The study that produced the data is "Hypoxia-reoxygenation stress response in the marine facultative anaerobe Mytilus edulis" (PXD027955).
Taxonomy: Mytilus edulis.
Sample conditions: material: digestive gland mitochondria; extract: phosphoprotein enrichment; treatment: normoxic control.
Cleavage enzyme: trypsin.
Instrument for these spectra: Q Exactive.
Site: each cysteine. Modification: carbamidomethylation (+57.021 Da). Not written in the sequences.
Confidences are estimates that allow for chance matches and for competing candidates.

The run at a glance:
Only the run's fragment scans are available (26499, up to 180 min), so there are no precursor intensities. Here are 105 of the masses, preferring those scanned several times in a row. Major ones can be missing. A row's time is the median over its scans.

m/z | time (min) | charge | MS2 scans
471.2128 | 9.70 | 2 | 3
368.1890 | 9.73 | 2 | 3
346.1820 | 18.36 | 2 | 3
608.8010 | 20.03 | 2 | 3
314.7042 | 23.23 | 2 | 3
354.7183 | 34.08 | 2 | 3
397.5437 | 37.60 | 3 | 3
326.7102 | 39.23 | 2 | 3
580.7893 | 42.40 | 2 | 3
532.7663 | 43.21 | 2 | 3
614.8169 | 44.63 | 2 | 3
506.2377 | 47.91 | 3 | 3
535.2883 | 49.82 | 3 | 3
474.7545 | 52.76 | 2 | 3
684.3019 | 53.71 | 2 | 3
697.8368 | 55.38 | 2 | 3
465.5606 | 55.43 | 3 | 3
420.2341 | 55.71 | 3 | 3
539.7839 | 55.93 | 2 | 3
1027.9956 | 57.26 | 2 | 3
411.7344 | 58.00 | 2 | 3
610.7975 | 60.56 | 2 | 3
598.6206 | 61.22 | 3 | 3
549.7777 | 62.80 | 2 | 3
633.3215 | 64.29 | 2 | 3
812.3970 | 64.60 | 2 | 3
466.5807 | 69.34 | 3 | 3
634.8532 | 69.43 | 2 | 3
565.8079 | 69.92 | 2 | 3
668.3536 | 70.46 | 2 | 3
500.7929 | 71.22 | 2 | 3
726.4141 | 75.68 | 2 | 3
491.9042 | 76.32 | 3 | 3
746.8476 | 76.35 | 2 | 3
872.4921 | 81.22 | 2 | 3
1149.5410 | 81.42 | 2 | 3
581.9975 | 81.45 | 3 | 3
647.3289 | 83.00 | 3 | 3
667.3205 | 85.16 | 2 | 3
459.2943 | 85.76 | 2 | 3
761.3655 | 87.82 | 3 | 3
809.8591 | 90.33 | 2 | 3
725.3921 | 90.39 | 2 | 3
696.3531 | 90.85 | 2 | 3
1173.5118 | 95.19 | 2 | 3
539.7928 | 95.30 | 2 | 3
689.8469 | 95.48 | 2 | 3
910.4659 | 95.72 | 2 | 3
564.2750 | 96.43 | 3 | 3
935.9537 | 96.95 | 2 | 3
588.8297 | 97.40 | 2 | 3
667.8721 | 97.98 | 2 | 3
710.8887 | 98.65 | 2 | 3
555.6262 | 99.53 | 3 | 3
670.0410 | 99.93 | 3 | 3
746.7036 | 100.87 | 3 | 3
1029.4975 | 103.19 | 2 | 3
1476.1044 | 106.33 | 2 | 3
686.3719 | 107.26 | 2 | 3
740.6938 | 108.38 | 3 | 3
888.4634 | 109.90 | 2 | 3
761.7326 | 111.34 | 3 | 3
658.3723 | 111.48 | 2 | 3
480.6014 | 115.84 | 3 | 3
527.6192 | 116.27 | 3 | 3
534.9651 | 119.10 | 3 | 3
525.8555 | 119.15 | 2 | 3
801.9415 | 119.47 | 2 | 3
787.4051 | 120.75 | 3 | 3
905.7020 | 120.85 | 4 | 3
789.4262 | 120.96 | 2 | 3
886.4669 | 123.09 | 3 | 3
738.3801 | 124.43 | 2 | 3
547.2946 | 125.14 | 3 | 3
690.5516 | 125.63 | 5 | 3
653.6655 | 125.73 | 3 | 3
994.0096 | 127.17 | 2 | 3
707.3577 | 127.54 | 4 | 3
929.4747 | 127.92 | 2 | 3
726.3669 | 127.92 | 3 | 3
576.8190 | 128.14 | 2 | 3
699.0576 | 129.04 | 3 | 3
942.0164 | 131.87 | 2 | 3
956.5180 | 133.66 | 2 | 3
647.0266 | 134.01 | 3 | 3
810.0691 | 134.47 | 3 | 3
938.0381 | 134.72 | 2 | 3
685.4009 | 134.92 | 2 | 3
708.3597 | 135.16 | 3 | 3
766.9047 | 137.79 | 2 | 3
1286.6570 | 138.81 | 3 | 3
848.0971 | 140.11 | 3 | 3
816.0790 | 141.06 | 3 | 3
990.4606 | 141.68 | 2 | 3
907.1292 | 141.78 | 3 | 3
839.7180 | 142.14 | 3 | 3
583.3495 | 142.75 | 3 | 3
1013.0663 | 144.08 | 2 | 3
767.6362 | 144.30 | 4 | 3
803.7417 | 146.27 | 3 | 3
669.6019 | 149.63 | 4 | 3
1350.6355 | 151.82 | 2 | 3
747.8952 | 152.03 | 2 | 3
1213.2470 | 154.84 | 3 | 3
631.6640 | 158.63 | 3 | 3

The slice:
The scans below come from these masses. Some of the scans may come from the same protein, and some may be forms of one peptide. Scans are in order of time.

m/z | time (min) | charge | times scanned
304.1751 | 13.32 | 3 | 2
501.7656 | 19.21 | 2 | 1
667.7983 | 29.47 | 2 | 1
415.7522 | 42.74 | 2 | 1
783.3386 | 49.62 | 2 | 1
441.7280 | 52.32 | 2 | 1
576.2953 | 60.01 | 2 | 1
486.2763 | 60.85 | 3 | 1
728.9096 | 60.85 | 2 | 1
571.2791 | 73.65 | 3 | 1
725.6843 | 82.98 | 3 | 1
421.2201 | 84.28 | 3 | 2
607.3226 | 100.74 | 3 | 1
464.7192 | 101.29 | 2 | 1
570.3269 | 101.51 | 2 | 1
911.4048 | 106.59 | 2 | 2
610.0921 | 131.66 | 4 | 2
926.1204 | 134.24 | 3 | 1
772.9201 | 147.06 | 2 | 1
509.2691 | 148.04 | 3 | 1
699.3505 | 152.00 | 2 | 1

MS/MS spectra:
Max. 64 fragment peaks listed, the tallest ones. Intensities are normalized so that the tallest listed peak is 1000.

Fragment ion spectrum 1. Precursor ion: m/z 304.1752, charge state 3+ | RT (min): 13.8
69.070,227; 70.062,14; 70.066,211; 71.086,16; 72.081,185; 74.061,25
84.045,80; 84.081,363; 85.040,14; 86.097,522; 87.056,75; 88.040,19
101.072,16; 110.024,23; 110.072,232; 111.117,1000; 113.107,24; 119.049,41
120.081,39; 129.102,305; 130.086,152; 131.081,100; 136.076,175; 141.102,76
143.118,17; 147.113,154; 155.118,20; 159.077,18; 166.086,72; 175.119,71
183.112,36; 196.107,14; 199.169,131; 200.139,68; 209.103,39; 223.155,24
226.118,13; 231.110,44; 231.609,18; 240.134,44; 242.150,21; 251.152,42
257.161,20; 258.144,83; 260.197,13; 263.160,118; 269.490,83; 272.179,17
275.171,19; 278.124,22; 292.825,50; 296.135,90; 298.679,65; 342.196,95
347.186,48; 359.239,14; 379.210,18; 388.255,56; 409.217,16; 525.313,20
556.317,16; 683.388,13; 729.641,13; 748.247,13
Fragment assignments:
- y1++, 74.061
- Q-NH3 immonium, 84.045
- K-NH3 immonium, 84.081
- L/I immonium, 86.097
- a1, 87.056
- Q immonium, 101.072
- H immonium, 110.072
- y1-H2O, 129.102
- y1-NH3, 130.086
- y1, 147.113
- a2, 200.139
- y2-H2O, 257.161
- y2-NH3, 258.144
- y4++, 263.160
- y2, 275.171
- internal SAH-H2O, 278.124
- internal SAH, 296.135
- y5++, 298.679
- y6++, 342.196
- internal HIQ, 379.210
- y3, 388.255
- internal LSAH, 409.217
- y4, 525.313
- y6, 683.388
Proposed sequence: NLSAHIQK
Posterior probability: 99%
Protein: PTPRD (MEDL_25701, A0A8S3RSY4)

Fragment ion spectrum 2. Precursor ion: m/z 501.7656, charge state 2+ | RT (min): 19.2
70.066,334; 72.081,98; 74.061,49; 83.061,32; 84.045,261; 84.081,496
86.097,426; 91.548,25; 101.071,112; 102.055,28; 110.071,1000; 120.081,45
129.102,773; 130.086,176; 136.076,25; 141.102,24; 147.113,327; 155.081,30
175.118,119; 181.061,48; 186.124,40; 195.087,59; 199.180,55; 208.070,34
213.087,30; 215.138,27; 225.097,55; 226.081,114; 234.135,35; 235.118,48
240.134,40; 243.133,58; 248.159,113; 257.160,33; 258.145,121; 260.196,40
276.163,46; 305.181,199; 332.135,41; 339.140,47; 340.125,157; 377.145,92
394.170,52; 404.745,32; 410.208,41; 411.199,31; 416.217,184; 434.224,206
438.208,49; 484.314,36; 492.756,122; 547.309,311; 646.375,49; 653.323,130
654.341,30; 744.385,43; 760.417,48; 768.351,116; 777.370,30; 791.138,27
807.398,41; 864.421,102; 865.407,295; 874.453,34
Fragment assignments:
- V immonium, 72.081
- T immonium, 74.061
- E-H2O immonium, 84.045
- K-NH3 immonium, 84.081
- L/I immonium, 86.097
- a1, 101.071
- E immonium, 102.055
- y1-H2O, 129.102
- y1-NH3, 130.086
- y1, 147.113
- b2-H2O, 225.097
- b2-NH3, 226.081
- y2, 248.159
- y3, 305.181
- b3-H2O, 339.140
- b3-NH3, 340.125
- y4-H2O, 416.217
- y4, 434.224
- b4-H2O, 438.208
- prec-H2O++, 492.756
- y5, 547.309
- y6, 646.375
- y7, 760.417
- y8, 874.453
Proposed sequence: QNNVIEGTK
Posterior probability: 99%
Protein: Acyl-CoA dehydrogenase family member 11 (MEDL_67430, A0A8S3VH60)

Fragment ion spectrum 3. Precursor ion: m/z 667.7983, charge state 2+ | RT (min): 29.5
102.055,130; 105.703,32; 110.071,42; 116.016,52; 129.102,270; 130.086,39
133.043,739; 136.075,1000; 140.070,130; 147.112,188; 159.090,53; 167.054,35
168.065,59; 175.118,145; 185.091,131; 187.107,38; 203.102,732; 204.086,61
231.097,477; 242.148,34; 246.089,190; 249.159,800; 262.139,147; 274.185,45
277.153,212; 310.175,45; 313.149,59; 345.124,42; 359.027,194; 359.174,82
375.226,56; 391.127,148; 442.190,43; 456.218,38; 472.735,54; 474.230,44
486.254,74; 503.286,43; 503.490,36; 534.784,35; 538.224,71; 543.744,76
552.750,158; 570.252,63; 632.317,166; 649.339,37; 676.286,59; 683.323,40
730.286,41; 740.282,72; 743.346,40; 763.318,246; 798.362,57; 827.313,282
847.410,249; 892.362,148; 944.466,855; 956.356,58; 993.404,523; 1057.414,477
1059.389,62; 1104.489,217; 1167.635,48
Fragment assignments:
- E immonium, 102.055
- y1-H2O, 129.102
- y1-NH3, 130.086
- C(cam) immonium, 133.043
- y1, 147.112
- a2, 203.102
- b2, 231.097
- y2, 262.139
- internal PSQ, 313.149
- internal CPS, 345.124
- y3, 375.226
- b3, 391.127
- internal PSQE, 442.190
- y8++, 472.735
- y4-NH3, 486.254
- y4, 503.286
- y9-H2O++, 543.744
- y9++, 552.750
- internal PSQEQ, 570.252
- y5, 632.317
- y6-NH3, 743.346
- y7, 847.410
- y8, 944.466
- y9, 1104.489
Proposed sequence: TECPSQEQLDK
Posterior probability: 99%
Protein: Acyltransferase (MEDL_33992, A0A8S3SR36)

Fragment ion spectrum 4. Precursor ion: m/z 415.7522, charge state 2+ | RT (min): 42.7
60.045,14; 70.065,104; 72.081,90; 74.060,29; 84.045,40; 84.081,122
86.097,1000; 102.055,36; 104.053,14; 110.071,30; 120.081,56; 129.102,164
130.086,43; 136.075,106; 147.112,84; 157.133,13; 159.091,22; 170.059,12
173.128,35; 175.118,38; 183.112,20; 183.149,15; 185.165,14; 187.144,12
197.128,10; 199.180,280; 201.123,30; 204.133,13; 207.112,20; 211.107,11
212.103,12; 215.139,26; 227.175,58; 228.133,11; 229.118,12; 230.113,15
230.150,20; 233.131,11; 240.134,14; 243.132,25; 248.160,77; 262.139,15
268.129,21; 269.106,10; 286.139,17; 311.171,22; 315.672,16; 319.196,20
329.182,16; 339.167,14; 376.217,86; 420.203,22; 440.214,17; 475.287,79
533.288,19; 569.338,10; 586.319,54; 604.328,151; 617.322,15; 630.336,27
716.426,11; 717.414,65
Fragment assignments:
- V immonium, 72.081
- T immonium, 74.060
- E-H2O immonium, 84.045
- K-NH3 immonium, 84.081
- L/I immonium, 86.097
- E immonium, 102.055
- y1-H2O, 129.102
- y1-NH3, 130.086
- y1, 147.112
- a2, 199.180
- internal EV-CO, 201.123
- internal EV-H2O, 211.107
- internal GAT-H2O, 212.103
- internal LE-CO, 215.139
- b2, 227.175
- internal VGA, 228.133
- internal EV, 229.118
- internal GAT, 230.113
- y2-H2O, 230.150
- internal LE, 243.132
- y2, 248.160
- internal EVG-H2O, 268.129
- internal EVG, 286.139
- y3, 319.196
- internal VGAT, 329.182
- y4, 376.217
- y5, 475.287
- y6-H2O, 586.319
- y6, 604.328
- y7, 717.414
Proposed sequence: LLEVGATK
Posterior probability: 99%
Protein: HNRNPUL1 (MEDL_64913, A0A8S3V861)

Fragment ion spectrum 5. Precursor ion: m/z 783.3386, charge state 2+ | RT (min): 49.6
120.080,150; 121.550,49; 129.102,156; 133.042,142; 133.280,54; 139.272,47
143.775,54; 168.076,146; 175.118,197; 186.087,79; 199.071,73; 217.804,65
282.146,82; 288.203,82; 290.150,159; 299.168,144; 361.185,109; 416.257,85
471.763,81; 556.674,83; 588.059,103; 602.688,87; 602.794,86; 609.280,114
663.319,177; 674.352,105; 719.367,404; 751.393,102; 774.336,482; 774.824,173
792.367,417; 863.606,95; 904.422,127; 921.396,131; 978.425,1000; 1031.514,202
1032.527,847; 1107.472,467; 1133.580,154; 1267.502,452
Fragment assignments:
- C(cam) immonium, 133.042
- b2-H2O, 168.076
- y1, 175.118
- b2, 186.087
- b3-NH3, 282.146
- y2, 288.203
- b3, 299.168
- y3, 416.257
- y5, 663.319
- prec-H2O++, 774.336
- prec-NH3++, 774.824
- y6, 792.367
- y7, 921.396
- y8, 978.425
- y9, 1107.472
- y10, 1267.502
Proposed sequence: QGLCEGEECSQLR
Posterior probability: 99%
Protein: Tetratricopeptide repeat protein 17 (MEDL_37213, A0A8S3SR38)

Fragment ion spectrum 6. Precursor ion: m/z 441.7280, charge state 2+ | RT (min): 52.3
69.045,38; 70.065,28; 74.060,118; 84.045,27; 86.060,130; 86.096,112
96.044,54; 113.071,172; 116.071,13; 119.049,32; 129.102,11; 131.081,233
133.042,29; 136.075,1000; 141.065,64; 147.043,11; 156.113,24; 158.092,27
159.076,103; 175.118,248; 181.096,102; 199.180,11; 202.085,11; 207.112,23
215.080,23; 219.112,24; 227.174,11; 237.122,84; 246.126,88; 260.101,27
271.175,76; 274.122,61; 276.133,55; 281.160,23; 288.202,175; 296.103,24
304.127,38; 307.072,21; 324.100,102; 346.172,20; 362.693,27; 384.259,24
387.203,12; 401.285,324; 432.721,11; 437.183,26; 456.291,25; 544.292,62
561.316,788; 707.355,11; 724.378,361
Fragment assignments:
- T immonium, 74.060
- L/I immonium, 86.096
- a2, 131.081
- C(cam) immonium, 133.042
- Y immonium, 136.075
- b2-H2O, 141.065
- y1-NH3, 158.092
- b2, 159.076
- y1, 175.118
- internal IL-CO, 199.180
- internal IL, 227.174
- internal CI-CO, 246.126
- y2-NH3, 271.175
- internal CI, 274.122
- y4++, 281.160
- y2, 288.202
- internal YC-CO, 296.103
- b3-H2O, 304.127
- internal YC, 324.100
- y5++, 362.693
- y3-NH3, 384.259
- internal CIL, 387.203
- y3, 401.285
- prec-H2O++, 432.721
- internal YCI, 437.183
- y4-NH3, 544.292
- y4, 561.316
- y5-NH3, 707.355
- y5, 724.378
Proposed sequence: GTYCILR
Posterior probability: 99%
Protein: Apextrin C-terminal domain-containing protein (MEDL_66263, A0A8S3VEZ4)

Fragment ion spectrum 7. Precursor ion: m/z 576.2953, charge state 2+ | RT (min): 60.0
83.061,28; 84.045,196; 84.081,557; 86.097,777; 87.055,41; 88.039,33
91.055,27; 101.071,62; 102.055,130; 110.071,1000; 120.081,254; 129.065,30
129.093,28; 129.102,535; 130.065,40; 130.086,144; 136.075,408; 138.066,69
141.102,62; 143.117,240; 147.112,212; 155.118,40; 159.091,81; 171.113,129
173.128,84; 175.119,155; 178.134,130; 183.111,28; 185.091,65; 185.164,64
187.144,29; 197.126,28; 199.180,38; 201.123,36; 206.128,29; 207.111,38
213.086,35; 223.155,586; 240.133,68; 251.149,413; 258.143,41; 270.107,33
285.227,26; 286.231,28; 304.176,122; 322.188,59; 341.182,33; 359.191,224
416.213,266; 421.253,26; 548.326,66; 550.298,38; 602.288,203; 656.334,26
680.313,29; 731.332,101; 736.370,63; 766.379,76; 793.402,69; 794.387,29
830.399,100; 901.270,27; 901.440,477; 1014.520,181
Fragment assignments:
- E-H2O immonium, 84.045
- K-NH3 immonium, 84.081
- L/I immonium, 86.097
- D immonium, 88.039
- E immonium, 102.055
- H immonium, 110.071
- y1-H2O, 129.102
- y1-NH3, 130.086
- internal AV-CO, 143.117
- y1, 147.112
- W immonium, 159.091
- internal AV, 171.113
- internal PD-CO, 185.091
- internal PD, 213.086
- a2, 223.155
- b2, 251.149
- internal GPD, 270.107
- b3-H2O, 304.176
- b3, 322.188
- y3-H2O, 341.182
- y3, 359.191
- y4, 416.213
- b4, 421.253
- b5, 550.298
- y5, 602.288
- y6, 731.332
- b6, 736.370
- b7, 793.402
- y7, 830.399
- y8, 901.440
- y9, 1014.520
Proposed sequence: HLAVEWGPDK
Posterior probability: 99%
Protein: Peroxisomal 2,4-dienoyl-CoA reductase [(3E)-enoyl-CoA-producing] (MEDL_5164, A0A8S3Q4V4)

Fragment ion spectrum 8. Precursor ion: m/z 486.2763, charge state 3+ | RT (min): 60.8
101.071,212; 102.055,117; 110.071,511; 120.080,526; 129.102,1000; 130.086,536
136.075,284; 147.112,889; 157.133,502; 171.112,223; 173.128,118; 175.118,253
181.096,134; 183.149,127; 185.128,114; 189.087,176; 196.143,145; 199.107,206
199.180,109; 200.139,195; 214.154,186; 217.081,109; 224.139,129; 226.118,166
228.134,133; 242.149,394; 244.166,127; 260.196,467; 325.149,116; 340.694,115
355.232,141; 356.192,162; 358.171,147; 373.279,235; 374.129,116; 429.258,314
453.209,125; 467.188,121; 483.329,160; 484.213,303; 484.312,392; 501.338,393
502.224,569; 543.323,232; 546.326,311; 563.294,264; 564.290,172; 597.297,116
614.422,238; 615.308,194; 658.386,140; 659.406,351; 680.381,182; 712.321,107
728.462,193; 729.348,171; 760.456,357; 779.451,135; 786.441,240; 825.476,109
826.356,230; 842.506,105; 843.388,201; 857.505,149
Fragment assignments:
- Q immonium, 101.071
- y1-H2O, 129.102
- y1-NH3, 130.086
- y1, 147.112
- b2-NH3, 226.118
- y2, 260.196
- internal IQI, 355.232
- internal NIQ, 356.192
- b3, 358.171
- y3, 373.279
- internal NDGS, 374.129
- y4-H2O, 483.329
- b5-H2O, 484.213
- y4-NH3, 484.312
- y4, 501.338
- b5, 502.224
- b6-H2O, 597.297
- y5, 614.422
- b6, 615.308
- b7-NH3, 712.321
- y6, 728.462
- b7, 729.348
- y7-NH3, 825.476
- y7, 842.506
- b8, 843.388
Proposed sequence: KNDGSLNNIQIIK
Posterior probability: 99%
Protein: Acyl-CoA dehydrogenase family member 11 (MEDL_67430, A0A8S3VH60)

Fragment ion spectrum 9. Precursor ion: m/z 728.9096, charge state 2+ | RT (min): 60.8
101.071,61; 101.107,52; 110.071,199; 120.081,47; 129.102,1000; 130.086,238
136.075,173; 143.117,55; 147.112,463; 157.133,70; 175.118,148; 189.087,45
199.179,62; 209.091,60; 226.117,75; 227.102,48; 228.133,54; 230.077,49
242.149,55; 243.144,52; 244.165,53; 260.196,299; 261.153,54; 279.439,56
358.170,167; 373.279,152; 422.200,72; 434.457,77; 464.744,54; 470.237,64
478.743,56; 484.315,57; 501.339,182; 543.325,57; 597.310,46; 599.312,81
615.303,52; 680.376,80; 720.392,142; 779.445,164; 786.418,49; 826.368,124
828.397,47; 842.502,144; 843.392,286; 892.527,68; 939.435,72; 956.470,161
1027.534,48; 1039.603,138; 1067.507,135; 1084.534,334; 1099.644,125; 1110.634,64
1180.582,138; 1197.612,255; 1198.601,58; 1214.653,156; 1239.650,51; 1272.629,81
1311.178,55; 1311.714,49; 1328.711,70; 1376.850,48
The same neutral mass as scan 8, in a different charge state and at about the same time. The peaks in common include scan 8's b3, b6, b8, y1, y2, y3, y4 and y7.
Fragment assignments:
- Q immonium, 101.071
- a1, 101.107
- y1-H2O, 129.102
- y1-NH3, 130.086
- y1, 147.112
- b2-NH3, 226.117
- internal LN, 228.133
- internal ND, 230.077
- internal IQ, 242.149
- b2, 243.144
- y2, 260.196
- b3, 358.170
- y3, 373.279
- b8++, 422.200
- internal NNIQ, 470.237
- b9++, 478.743
- y4-NH3, 484.315
- y4, 501.339
- b11++, 599.312
- b6, 615.303
- prec-NH3++, 720.392
- b8-NH3, 826.368
- y7, 842.502
- b8, 843.392
- b9, 956.470
- b10-NH3, 1067.507
- b10, 1084.534
- y10, 1099.644
- b11-NH3, 1180.582
- b11, 1197.612
- y12, 1328.711
Proposed sequence: KNDGSLNNIQIIK
Posterior probability: 99%
Protein: Acyl-CoA dehydrogenase family member 11 (MEDL_67430, A0A8S3VH60)
Probably co-isolated: M[Oxidation]AEAFIVHSAPIR, 2+, precursor 729.38. Ions: y1 175.118, y5 543.325, y6 680.376, y7 779.445, y8 892.527, y9 1039.603, y10 1110.634

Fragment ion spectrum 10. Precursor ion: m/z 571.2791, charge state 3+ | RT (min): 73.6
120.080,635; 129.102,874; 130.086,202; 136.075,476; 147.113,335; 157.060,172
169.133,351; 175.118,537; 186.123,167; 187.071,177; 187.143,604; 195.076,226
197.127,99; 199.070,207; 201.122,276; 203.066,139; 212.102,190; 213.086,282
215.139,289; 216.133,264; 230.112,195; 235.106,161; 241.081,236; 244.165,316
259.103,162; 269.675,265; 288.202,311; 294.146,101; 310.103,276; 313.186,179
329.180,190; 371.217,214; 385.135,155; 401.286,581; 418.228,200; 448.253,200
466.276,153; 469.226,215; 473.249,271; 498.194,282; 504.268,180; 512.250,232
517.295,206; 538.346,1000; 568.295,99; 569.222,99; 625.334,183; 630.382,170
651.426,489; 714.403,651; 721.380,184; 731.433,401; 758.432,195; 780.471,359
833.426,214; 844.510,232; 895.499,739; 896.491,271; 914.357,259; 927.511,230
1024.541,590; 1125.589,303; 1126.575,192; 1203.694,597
Fragment assignments:
- y1, 175.118
- a2, 230.112
- b2-NH3, 241.081
- internal SGN, 259.103
- y4++, 269.675
- y2, 288.202
- b4-NH3, 385.135
- y3, 401.286
- y7++, 448.253
- b5-H2O, 498.194
- y4, 538.346
- y5, 651.426
- y6, 780.471
- y7, 895.499
- y8, 1024.541
- y9, 1125.589
Proposed sequence: QESGNATEDELHLLR
Posterior probability: 99%
Protein: Acyl-CoA dehydrogenase family member 11 (MEDL_67430, A0A8S3VH60)

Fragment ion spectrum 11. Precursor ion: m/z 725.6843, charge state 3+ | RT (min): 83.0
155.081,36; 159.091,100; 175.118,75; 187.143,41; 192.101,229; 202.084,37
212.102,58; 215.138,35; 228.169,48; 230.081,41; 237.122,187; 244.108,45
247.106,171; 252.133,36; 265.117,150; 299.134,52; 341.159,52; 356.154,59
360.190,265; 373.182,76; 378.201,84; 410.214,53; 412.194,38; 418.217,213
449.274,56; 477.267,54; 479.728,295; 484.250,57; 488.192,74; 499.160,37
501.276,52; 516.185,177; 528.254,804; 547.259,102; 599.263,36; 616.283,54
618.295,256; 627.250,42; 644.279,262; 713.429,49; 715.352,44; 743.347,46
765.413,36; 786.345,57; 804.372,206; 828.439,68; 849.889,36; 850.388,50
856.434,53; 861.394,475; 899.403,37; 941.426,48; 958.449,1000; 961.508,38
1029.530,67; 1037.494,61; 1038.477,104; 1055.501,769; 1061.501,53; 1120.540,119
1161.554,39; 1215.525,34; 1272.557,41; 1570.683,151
Fragment assignments:
- internal PG, 155.081
- W immonium, 159.091
- y1, 175.118
- internal TL-CO, 187.143
- internal PN, 212.102
- internal TL, 215.138
- internal VK, 228.169
- a2, 237.122
- internal GW, 244.108
- b2-H2O, 247.106
- internal PPG, 252.133
- b2, 265.117
- internal PNS, 299.134
- internal PGW, 341.159
- internal PNSG, 356.154
- b3-H2O, 360.190
- b3, 378.201
- internal PGWA, 412.194
- y3, 418.217
- a4, 449.274
- b4, 477.267
- y8++, 479.728
- internal PNSGC, 516.185
- y9++, 528.254
- y4, 547.259
- y10-H2O++, 599.263
- y5, 618.295
- y6, 804.372
- y15++, 849.889
- y15++ isotope, 850.388
- y7, 861.394
- y8-NH3, 941.426
- y8, 958.449
- y9-H2O, 1037.494
- y9-NH3, 1038.477
- y9, 1055.501
- b10, 1120.540
- y10, 1215.525
- y11, 1272.557
- y14, 1570.683
Proposed sequence: YTLVKPNSGCPPGWAEGWR
Posterior probability: 99%
Protein: Apextrin C-terminal domain-containing protein (MEDL_66263, A0A8S3VEZ4)

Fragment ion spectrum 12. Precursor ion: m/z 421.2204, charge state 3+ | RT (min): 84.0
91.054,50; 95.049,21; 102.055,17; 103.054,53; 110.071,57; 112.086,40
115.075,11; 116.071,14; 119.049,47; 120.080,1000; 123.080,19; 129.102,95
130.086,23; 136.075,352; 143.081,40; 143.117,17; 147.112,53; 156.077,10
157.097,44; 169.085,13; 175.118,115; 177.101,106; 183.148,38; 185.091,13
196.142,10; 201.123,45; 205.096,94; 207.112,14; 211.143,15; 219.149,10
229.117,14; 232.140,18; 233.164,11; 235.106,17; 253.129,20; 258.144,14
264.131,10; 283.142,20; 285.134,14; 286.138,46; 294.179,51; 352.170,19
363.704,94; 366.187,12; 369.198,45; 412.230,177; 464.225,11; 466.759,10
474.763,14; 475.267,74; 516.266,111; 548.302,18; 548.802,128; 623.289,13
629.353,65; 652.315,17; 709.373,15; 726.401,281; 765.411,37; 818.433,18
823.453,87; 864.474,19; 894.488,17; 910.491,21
Fragment assignments:
- H immonium, 110.071
- R-NH3 immonium, 112.086
- F immonium, 120.080
- internal SP-CO, 157.097
- y1, 175.118
- a2, 177.101
- internal PL-CO, 183.148
- internal SP, 185.091
- b2, 205.096
- internal FS-CO, 207.112
- internal PL, 211.143
- y2, 232.140
- internal FS, 235.106
- internal FH, 285.134
- y6++, 363.704
- y3, 369.198
- y7++, 412.230
- y4, 516.266
- y5, 629.353
- y6-NH3, 709.373
- y6, 726.401
- y7, 823.453
- y8, 910.491
Proposed sequence: FGFSPPLFHGR
Posterior probability: 99%
Protein: Acyltransferase (MEDL_33992, A0A8S3SR36)

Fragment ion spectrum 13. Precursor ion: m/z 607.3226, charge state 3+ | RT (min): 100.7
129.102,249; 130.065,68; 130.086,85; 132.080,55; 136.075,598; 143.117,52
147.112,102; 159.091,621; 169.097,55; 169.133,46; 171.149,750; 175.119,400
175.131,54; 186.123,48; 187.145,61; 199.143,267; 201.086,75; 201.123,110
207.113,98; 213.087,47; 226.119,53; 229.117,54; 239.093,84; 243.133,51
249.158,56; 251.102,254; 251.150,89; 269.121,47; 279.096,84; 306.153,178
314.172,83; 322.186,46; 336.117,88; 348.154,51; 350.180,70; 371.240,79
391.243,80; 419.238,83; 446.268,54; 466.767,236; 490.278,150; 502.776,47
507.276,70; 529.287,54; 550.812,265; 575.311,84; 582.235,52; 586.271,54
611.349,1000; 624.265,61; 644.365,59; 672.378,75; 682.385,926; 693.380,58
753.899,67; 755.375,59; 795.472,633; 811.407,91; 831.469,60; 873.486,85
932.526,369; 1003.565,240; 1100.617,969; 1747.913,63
Fragment assignments:
- Y immonium, 136.075
- W immonium, 159.091
- internal PA, 169.097
- a2, 171.149
- y1, 175.119
- b2, 199.143
- internal LE, 243.133
- internal DY-CO, 251.102
- internal HL, 251.150
- internal DY, 279.096
- internal PAH, 306.153
- b3, 314.172
- internal AHL, 322.186
- internal DYG, 336.117
- internal PAHL, 419.238
- y8++, 466.767
- internal PAHLA, 490.278
- y10++, 550.812
- y5, 611.349
- y6, 682.385
- y13++, 753.899
- y7, 795.472
- y14++, 811.407
- y8, 932.526
- y9, 1003.565
- y10, 1100.617
Proposed sequence: VVDYGWPAHLAPPLER
Posterior probability: 99%
Protein: TNS (MEDL_19678, A0A8S3R7Q8)

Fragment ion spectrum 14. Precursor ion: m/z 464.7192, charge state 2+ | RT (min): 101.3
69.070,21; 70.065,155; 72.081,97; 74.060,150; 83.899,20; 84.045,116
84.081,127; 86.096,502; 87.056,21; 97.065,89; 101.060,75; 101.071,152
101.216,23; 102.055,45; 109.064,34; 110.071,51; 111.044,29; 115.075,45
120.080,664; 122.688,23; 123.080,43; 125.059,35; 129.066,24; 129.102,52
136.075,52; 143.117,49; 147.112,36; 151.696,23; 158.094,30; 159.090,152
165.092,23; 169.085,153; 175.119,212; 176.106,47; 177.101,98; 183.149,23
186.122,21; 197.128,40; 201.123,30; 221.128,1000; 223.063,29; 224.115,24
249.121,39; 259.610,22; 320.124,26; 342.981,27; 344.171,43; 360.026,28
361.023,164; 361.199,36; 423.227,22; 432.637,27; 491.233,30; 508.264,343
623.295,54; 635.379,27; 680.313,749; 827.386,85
Fragment assignments:
- a1, 74.060
- F immonium, 120.080
- y1-NH3, 158.094
- W immonium, 159.090
- y1, 175.119
- a2, 221.128
- b2, 249.121
- internal FGD, 320.124
- y2-NH3, 344.171
- y2, 361.199
- y3-NH3, 491.233
- y3, 508.264
- y4, 623.295
- y5, 680.313
- y6, 827.386
Proposed sequence: TFGDFWR
Posterior probability: 99%
Protein: PTPRD (MEDL_25701, A0A8S3RSY4)

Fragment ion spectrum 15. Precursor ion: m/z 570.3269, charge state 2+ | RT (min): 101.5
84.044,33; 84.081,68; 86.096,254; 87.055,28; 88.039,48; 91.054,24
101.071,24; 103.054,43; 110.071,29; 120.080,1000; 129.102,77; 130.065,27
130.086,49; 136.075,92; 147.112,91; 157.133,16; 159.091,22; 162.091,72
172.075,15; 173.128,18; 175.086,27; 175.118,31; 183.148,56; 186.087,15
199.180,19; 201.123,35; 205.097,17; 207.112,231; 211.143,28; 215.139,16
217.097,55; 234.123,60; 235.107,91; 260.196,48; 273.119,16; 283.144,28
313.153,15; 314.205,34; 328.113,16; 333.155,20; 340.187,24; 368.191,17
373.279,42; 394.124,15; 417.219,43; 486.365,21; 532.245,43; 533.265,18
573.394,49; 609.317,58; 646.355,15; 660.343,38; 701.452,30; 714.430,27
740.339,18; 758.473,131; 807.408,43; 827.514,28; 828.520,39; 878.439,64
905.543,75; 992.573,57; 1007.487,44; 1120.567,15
Fragment assignments:
- Q-NH3 immonium, 84.044
- K-NH3 immonium, 84.081
- L/I immonium, 86.096
- Q immonium, 101.071
- F immonium, 120.080
- y1-H2O, 129.102
- y1-NH3, 130.086
- y1, 147.112
- internal SL-CO, 173.128
- internal GQ, 186.087
- internal SL, 201.123
- internal FG, 205.097
- a2, 207.112
- b2-H2O, 217.097
- b2, 235.107
- y2, 260.196
- internal GQS, 273.119
- internal SLL, 314.205
- internal FGQ, 333.155
- y3, 373.279
- y4, 486.365
- y5, 573.394
- y6, 701.452
- y7, 758.473
- y8, 905.543
- y9, 992.573
Proposed sequence: FSFGQSLLIK
Posterior probability: 99%
Protein: Saccharopine dehydrogenase-like oxidoreductase (MEDL_48188, A0A8S3TPZ8)

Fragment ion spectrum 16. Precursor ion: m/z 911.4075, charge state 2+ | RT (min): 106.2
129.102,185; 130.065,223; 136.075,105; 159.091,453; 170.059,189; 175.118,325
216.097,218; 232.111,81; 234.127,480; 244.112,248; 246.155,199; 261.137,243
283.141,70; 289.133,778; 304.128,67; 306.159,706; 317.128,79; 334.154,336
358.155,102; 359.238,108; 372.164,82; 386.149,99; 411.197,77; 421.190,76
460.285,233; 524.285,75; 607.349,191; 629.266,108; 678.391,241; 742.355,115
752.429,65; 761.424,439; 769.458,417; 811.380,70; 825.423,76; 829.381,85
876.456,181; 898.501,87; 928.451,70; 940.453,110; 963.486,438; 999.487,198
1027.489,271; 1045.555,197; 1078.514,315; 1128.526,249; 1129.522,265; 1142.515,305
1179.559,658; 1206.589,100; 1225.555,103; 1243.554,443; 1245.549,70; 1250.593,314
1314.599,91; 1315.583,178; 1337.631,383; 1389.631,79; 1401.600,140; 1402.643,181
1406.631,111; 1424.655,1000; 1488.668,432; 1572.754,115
Fragment assignments:
- W immonium, 159.091
- y1, 175.118
- y2, 246.155
- a2, 306.159
- b2, 334.154
- y3, 359.238
- b3, 421.190
- y4, 460.285
- y5, 607.349
- y6, 678.391
- y7-CH4SO, 761.424
- y7, 825.423
- y8-CH4SO, 876.456
- y8, 940.453
- y9-CH4SO, 963.486
- y9, 1027.489
- y10-CH4SO, 1078.514
- y10, 1142.515
- y11-CH4SO, 1179.559
- y11-H2O, 1225.555
- y11, 1243.554
- y12-CH4SO, 1250.593
- y12, 1314.599
- y13-CH4SO, 1337.631
- y14-CH4SO, 1424.655
- y14, 1488.668
Proposed sequence: WFSSATDSDM[Oxidation]AFTLAR
Posterior probability: 99%
Protein: Acyl-CoA dehydrogenase family member 11 (MEDL_67430, A0A8S3VH60)

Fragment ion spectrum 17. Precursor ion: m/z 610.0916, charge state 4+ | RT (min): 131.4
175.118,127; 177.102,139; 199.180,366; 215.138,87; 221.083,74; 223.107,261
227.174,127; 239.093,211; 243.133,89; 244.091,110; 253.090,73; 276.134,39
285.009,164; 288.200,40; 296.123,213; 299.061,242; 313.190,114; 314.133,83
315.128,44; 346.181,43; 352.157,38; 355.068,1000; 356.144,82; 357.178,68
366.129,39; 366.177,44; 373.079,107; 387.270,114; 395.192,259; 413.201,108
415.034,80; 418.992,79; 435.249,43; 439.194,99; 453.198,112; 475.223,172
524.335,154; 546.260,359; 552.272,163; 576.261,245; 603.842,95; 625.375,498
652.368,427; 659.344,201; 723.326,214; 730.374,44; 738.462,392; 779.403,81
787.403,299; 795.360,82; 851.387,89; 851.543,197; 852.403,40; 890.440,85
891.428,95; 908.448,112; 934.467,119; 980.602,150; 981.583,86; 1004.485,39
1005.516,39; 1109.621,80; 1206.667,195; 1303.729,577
Fragment assignments:
- y1, 175.118
- a2, 199.180
- b2, 227.174
- y2, 288.200
- y5++, 313.190
- internal VDH, 352.157
- internal PEE, 356.144
- internal LEN, 357.178
- internal DHL, 366.177
- y3, 387.270
- y11+++, 435.249
- internal SVDH, 439.194
- internal PPEE, 453.198
- y4, 524.335
- y10++, 603.842
- y5, 625.375
- y11++, 652.368
- y6, 738.462
- y7, 851.543
- b9-NH3, 1004.485
- y9, 1109.621
- y10, 1206.667
- y11, 1303.729
Proposed sequence: LLENLSVDHLPPEEIITHVLR
Posterior probability: 99%
Protein: HNRNPUL1 (MEDL_64913, A0A8S3V861)

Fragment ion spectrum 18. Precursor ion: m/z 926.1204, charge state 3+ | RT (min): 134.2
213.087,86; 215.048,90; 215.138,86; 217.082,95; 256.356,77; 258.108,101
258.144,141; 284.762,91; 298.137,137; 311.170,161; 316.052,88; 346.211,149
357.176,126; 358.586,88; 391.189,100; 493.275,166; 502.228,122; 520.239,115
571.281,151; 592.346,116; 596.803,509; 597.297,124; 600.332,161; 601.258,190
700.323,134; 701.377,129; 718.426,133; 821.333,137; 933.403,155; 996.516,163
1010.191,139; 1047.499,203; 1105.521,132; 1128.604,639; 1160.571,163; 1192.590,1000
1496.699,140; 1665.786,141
Fragment assignments:
- b3, 258.108
- y2-NH3, 258.144
- internal PAE, 298.137
- y3, 346.211
- b4, 357.176
- y4, 493.275
- b5-H2O, 502.228
- b5, 520.239
- y5, 592.346
- y11++, 596.803
- y11-CH4SO, 1128.604
- y11, 1192.590
Proposed sequence: EAGVYIIGTCGFDSIPAEM[Oxidation]GVVFAQK as its M+1 isotope
Posterior probability: 90%
Protein: Saccharopine dehydrogenase-like oxidoreductase (MEDL_48188, A0A8S3TPZ8)

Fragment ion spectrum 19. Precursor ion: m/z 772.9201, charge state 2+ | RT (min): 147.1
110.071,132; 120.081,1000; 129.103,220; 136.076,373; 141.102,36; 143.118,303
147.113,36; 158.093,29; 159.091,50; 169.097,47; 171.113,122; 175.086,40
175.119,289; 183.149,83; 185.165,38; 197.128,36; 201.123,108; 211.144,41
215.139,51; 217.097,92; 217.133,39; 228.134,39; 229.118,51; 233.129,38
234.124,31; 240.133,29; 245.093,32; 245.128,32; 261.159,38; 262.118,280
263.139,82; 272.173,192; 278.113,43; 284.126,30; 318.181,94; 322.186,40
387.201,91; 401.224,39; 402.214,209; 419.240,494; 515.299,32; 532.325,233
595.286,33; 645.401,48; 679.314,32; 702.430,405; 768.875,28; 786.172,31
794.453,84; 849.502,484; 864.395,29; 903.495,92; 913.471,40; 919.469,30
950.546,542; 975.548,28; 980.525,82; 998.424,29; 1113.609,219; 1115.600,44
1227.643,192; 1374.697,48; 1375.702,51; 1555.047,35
Fragment assignments:
- F immonium, 120.081
- Y immonium, 136.076
- a2, 143.118
- y1-NH3, 158.093
- b2, 171.113
- y1, 175.119
- internal LP-CO, 183.149
- internal LP, 211.144
- internal PF-CO, 217.133
- internal FN-CO, 234.124
- internal PF, 245.128
- internal IF, 261.159
- internal FN, 262.118
- internal NY, 278.113
- b3, 318.181
- y2, 322.186
- y3-NH3, 402.214
- y3, 419.240
- y4-NH3, 515.299
- y4, 532.325
- b5, 595.286
- y5, 645.401
- b6-NH3, 679.314
- y6, 702.430
- y7, 849.502
- y8, 950.546
- y9, 1113.609
- y10, 1227.643
Proposed sequence: GIFNYTFGLLPFR
Posterior probability: 99%
Protein: Acyltransferase (MEDL_33992, A0A8S3SR36)

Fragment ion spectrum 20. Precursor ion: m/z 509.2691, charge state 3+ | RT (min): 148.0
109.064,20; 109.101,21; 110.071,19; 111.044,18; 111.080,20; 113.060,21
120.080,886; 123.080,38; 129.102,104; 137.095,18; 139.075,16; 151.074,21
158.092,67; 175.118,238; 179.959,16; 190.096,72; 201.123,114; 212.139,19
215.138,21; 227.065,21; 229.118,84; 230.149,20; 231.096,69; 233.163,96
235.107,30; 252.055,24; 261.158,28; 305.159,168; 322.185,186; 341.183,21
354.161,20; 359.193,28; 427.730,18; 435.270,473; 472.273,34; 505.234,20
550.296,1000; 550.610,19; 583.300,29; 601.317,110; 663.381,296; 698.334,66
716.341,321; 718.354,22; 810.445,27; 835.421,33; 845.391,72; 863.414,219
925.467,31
Fragment assignments:
- F immonium, 120.080
- y1-NH3, 158.092
- y1, 175.118
- internal ID-CO, 201.123
- b2-H2O, 212.139
- internal ID, 229.118
- b2, 230.149
- internal TE, 231.096
- internal FI-CO, 233.163
- internal FI, 261.158
- y2-NH3, 305.159
- y2, 322.185
- b3-H2O, 341.183
- b3, 359.193
- y3, 435.270
- b4, 472.273
- y4, 550.296
- b5-H2O, 583.300
- b5, 601.317
- y5, 663.381
- b6-H2O, 698.334
- b6, 716.341
- y6, 810.445
- a7, 835.421
- b7-H2O, 845.391
- b7, 863.414
- y7, 925.467
Proposed sequence: KTELEDFIDLFR
Posterior probability: 99%
Protein: Uncharacterized protein (MEDL_16625, A0A8S3QZ54)

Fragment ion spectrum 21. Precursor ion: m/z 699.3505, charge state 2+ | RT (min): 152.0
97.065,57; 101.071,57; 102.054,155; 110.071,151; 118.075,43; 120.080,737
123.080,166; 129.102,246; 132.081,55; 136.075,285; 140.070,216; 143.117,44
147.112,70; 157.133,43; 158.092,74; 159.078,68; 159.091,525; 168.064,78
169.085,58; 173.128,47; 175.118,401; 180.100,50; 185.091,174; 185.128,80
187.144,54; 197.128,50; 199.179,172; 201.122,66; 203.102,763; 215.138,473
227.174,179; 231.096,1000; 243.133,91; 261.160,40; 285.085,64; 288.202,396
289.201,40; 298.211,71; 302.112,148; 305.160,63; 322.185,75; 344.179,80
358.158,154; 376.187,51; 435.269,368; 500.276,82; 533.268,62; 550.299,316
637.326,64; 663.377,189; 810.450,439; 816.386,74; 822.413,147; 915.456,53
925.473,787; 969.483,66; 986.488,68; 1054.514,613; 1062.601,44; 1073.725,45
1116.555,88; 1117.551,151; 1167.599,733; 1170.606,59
Against scan 20, this peptide measures about 128.10 Da lighter. Shared peaks include scan 20's y1, y2, y3, y4, y5, y6 and y7. Moved by the same mass: scan 20's b3 to 231.096 (b2 here), b4 to 344.179 (b3 here).
Fragment assignments:
- E immonium, 102.054
- F immonium, 120.080
- y1-NH3, 158.092
- y1, 175.118
- a2, 203.102
- internal EL-CO, 215.138
- b2, 231.096
- internal EL, 243.133
- internal FI, 261.160
- y2-NH3, 305.160
- y2, 322.185
- b3, 344.179
- internal LED, 358.158
- internal DFI, 376.187
- y3, 435.269
- y4-NH3, 533.268
- y4, 550.299
- y5, 663.377
- y6, 810.450
- y7, 925.473
- y8, 1054.514
- y9, 1167.599
Proposed sequence: TELEDFIDLFR
Posterior probability: 99%
Protein: Uncharacterized protein (MEDL_16625, A0A8S3QZ54)

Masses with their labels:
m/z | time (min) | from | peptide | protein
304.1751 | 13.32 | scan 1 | NLSAHIQK | PTPRD (A0A8S3RSY4)
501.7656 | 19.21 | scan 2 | QNNVIEGTK | Acyl-CoA dehydrogenase family member 11 (A0A8S3VH60)
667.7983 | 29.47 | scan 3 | TECPSQEQLDK | Acyltransferase (A0A8S3SR36)
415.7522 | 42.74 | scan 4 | LLEVGATK | HNRNPUL1 (A0A8S3V861)
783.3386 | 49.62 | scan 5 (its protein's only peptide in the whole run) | QGLCEGEECSQLR | Tetratricopeptide repeat protein 17 (A0A8S3SR38) (rests on one peptide)
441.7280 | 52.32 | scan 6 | GTYCILR | Apextrin C-terminal domain-containing protein (A0A8S3VEZ4)
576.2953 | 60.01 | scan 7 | HLAVEWGPDK | Peroxisomal 2,4-dienoyl-CoA reductase [(3E)-enoyl-CoA-producing] (A0A8S3Q4V4)
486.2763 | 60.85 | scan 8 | KNDGSLNNIQIIK | Acyl-CoA dehydrogenase family member 11 (A0A8S3VH60)
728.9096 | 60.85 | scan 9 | KNDGSLNNIQIIK | Acyl-CoA dehydrogenase family member 11 (A0A8S3VH60)
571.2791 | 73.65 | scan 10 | QESGNATEDELHLLR | Acyl-CoA dehydrogenase family member 11 (A0A8S3VH60)
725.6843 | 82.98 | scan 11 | YTLVKPNSGCPPGWAEGWR | Apextrin C-terminal domain-containing protein (A0A8S3VEZ4)
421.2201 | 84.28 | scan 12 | FGFSPPLFHGR | Acyltransferase (A0A8S3SR36)
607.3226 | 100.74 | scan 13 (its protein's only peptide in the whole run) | VVDYGWPAHLAPPLER | TNS (A0A8S3R7Q8) (rests on one peptide)
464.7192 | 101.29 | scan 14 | TFGDFWR | PTPRD (A0A8S3RSY4)
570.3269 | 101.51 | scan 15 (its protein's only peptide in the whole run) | FSFGQSLLIK | Saccharopine dehydrogenase-like oxidoreductase (A0A8S3TPZ8) (rests on one peptide)
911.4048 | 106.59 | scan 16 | WFSSATDSDM[Oxidation]AFTLAR | Acyl-CoA dehydrogenase family member 11 (A0A8S3VH60)
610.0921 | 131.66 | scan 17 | LLENLSVDHLPPEEIITHVLR | HNRNPUL1 (A0A8S3V861)
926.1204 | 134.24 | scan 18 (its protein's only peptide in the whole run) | EAGVYIIGTCGFDSIPAEM[Oxidation]GVVFAQK as its M+1 isotope | Saccharopine dehydrogenase-like oxidoreductase (A0A8S3TPZ8) (rests on one peptide)
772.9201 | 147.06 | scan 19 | GIFNYTFGLLPFR | Acyltransferase (A0A8S3SR36)
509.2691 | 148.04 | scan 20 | KTELEDFIDLFR | Uncharacterized protein (A0A8S3QZ54)
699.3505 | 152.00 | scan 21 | TELEDFIDLFR | Uncharacterized protein (A0A8S3QZ54)

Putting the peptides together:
- Scans 1 and 14: 2 peptides of PTPRD (MEDL_25701, A0A8S3RSY4). These scans cover residues 1239-1245 and 1428-1435 of its 1716 residues.
- Scans 2, 8, 9, 10 and 16: 4 peptides of Acyl-CoA dehydrogenase family member 11 (MEDL_67430, A0A8S3VH60). These scans cover residues 57-72, 77-85, 96-108 and 217-231 of its 349 residues.
- Scans 3, 12 and 19: 3 peptides of Acyltransferase (MEDL_33992, A0A8S3SR36). These scans cover residues 297-320 and 336-346 of its 378 residues.
- Scans 4 and 17: 2 peptides of HNRNPUL1 (MEDL_64913, A0A8S3V861). These scans cover residues 672-692 and 901-908 of its 1231 residues.
- Scans 6 and 11: 2 peptides of Apextrin C-terminal domain-containing protein (MEDL_66263, A0A8S3VEZ4). These scans cover residues 25-43 and 97-103 of its 223 residues.
- Scans 15 and 18: 2 peptides of Saccharopine dehydrogenase-like oxidoreductase (MEDL_48188, A0A8S3TPZ8). These scans cover residues 56-81 and 235-244 of its 261 residues.
- Scans 20 and 21: 2 peptides of Uncharacterized protein (MEDL_16625, A0A8S3QZ54). These scans cover residues 512-523 of its 766 residues.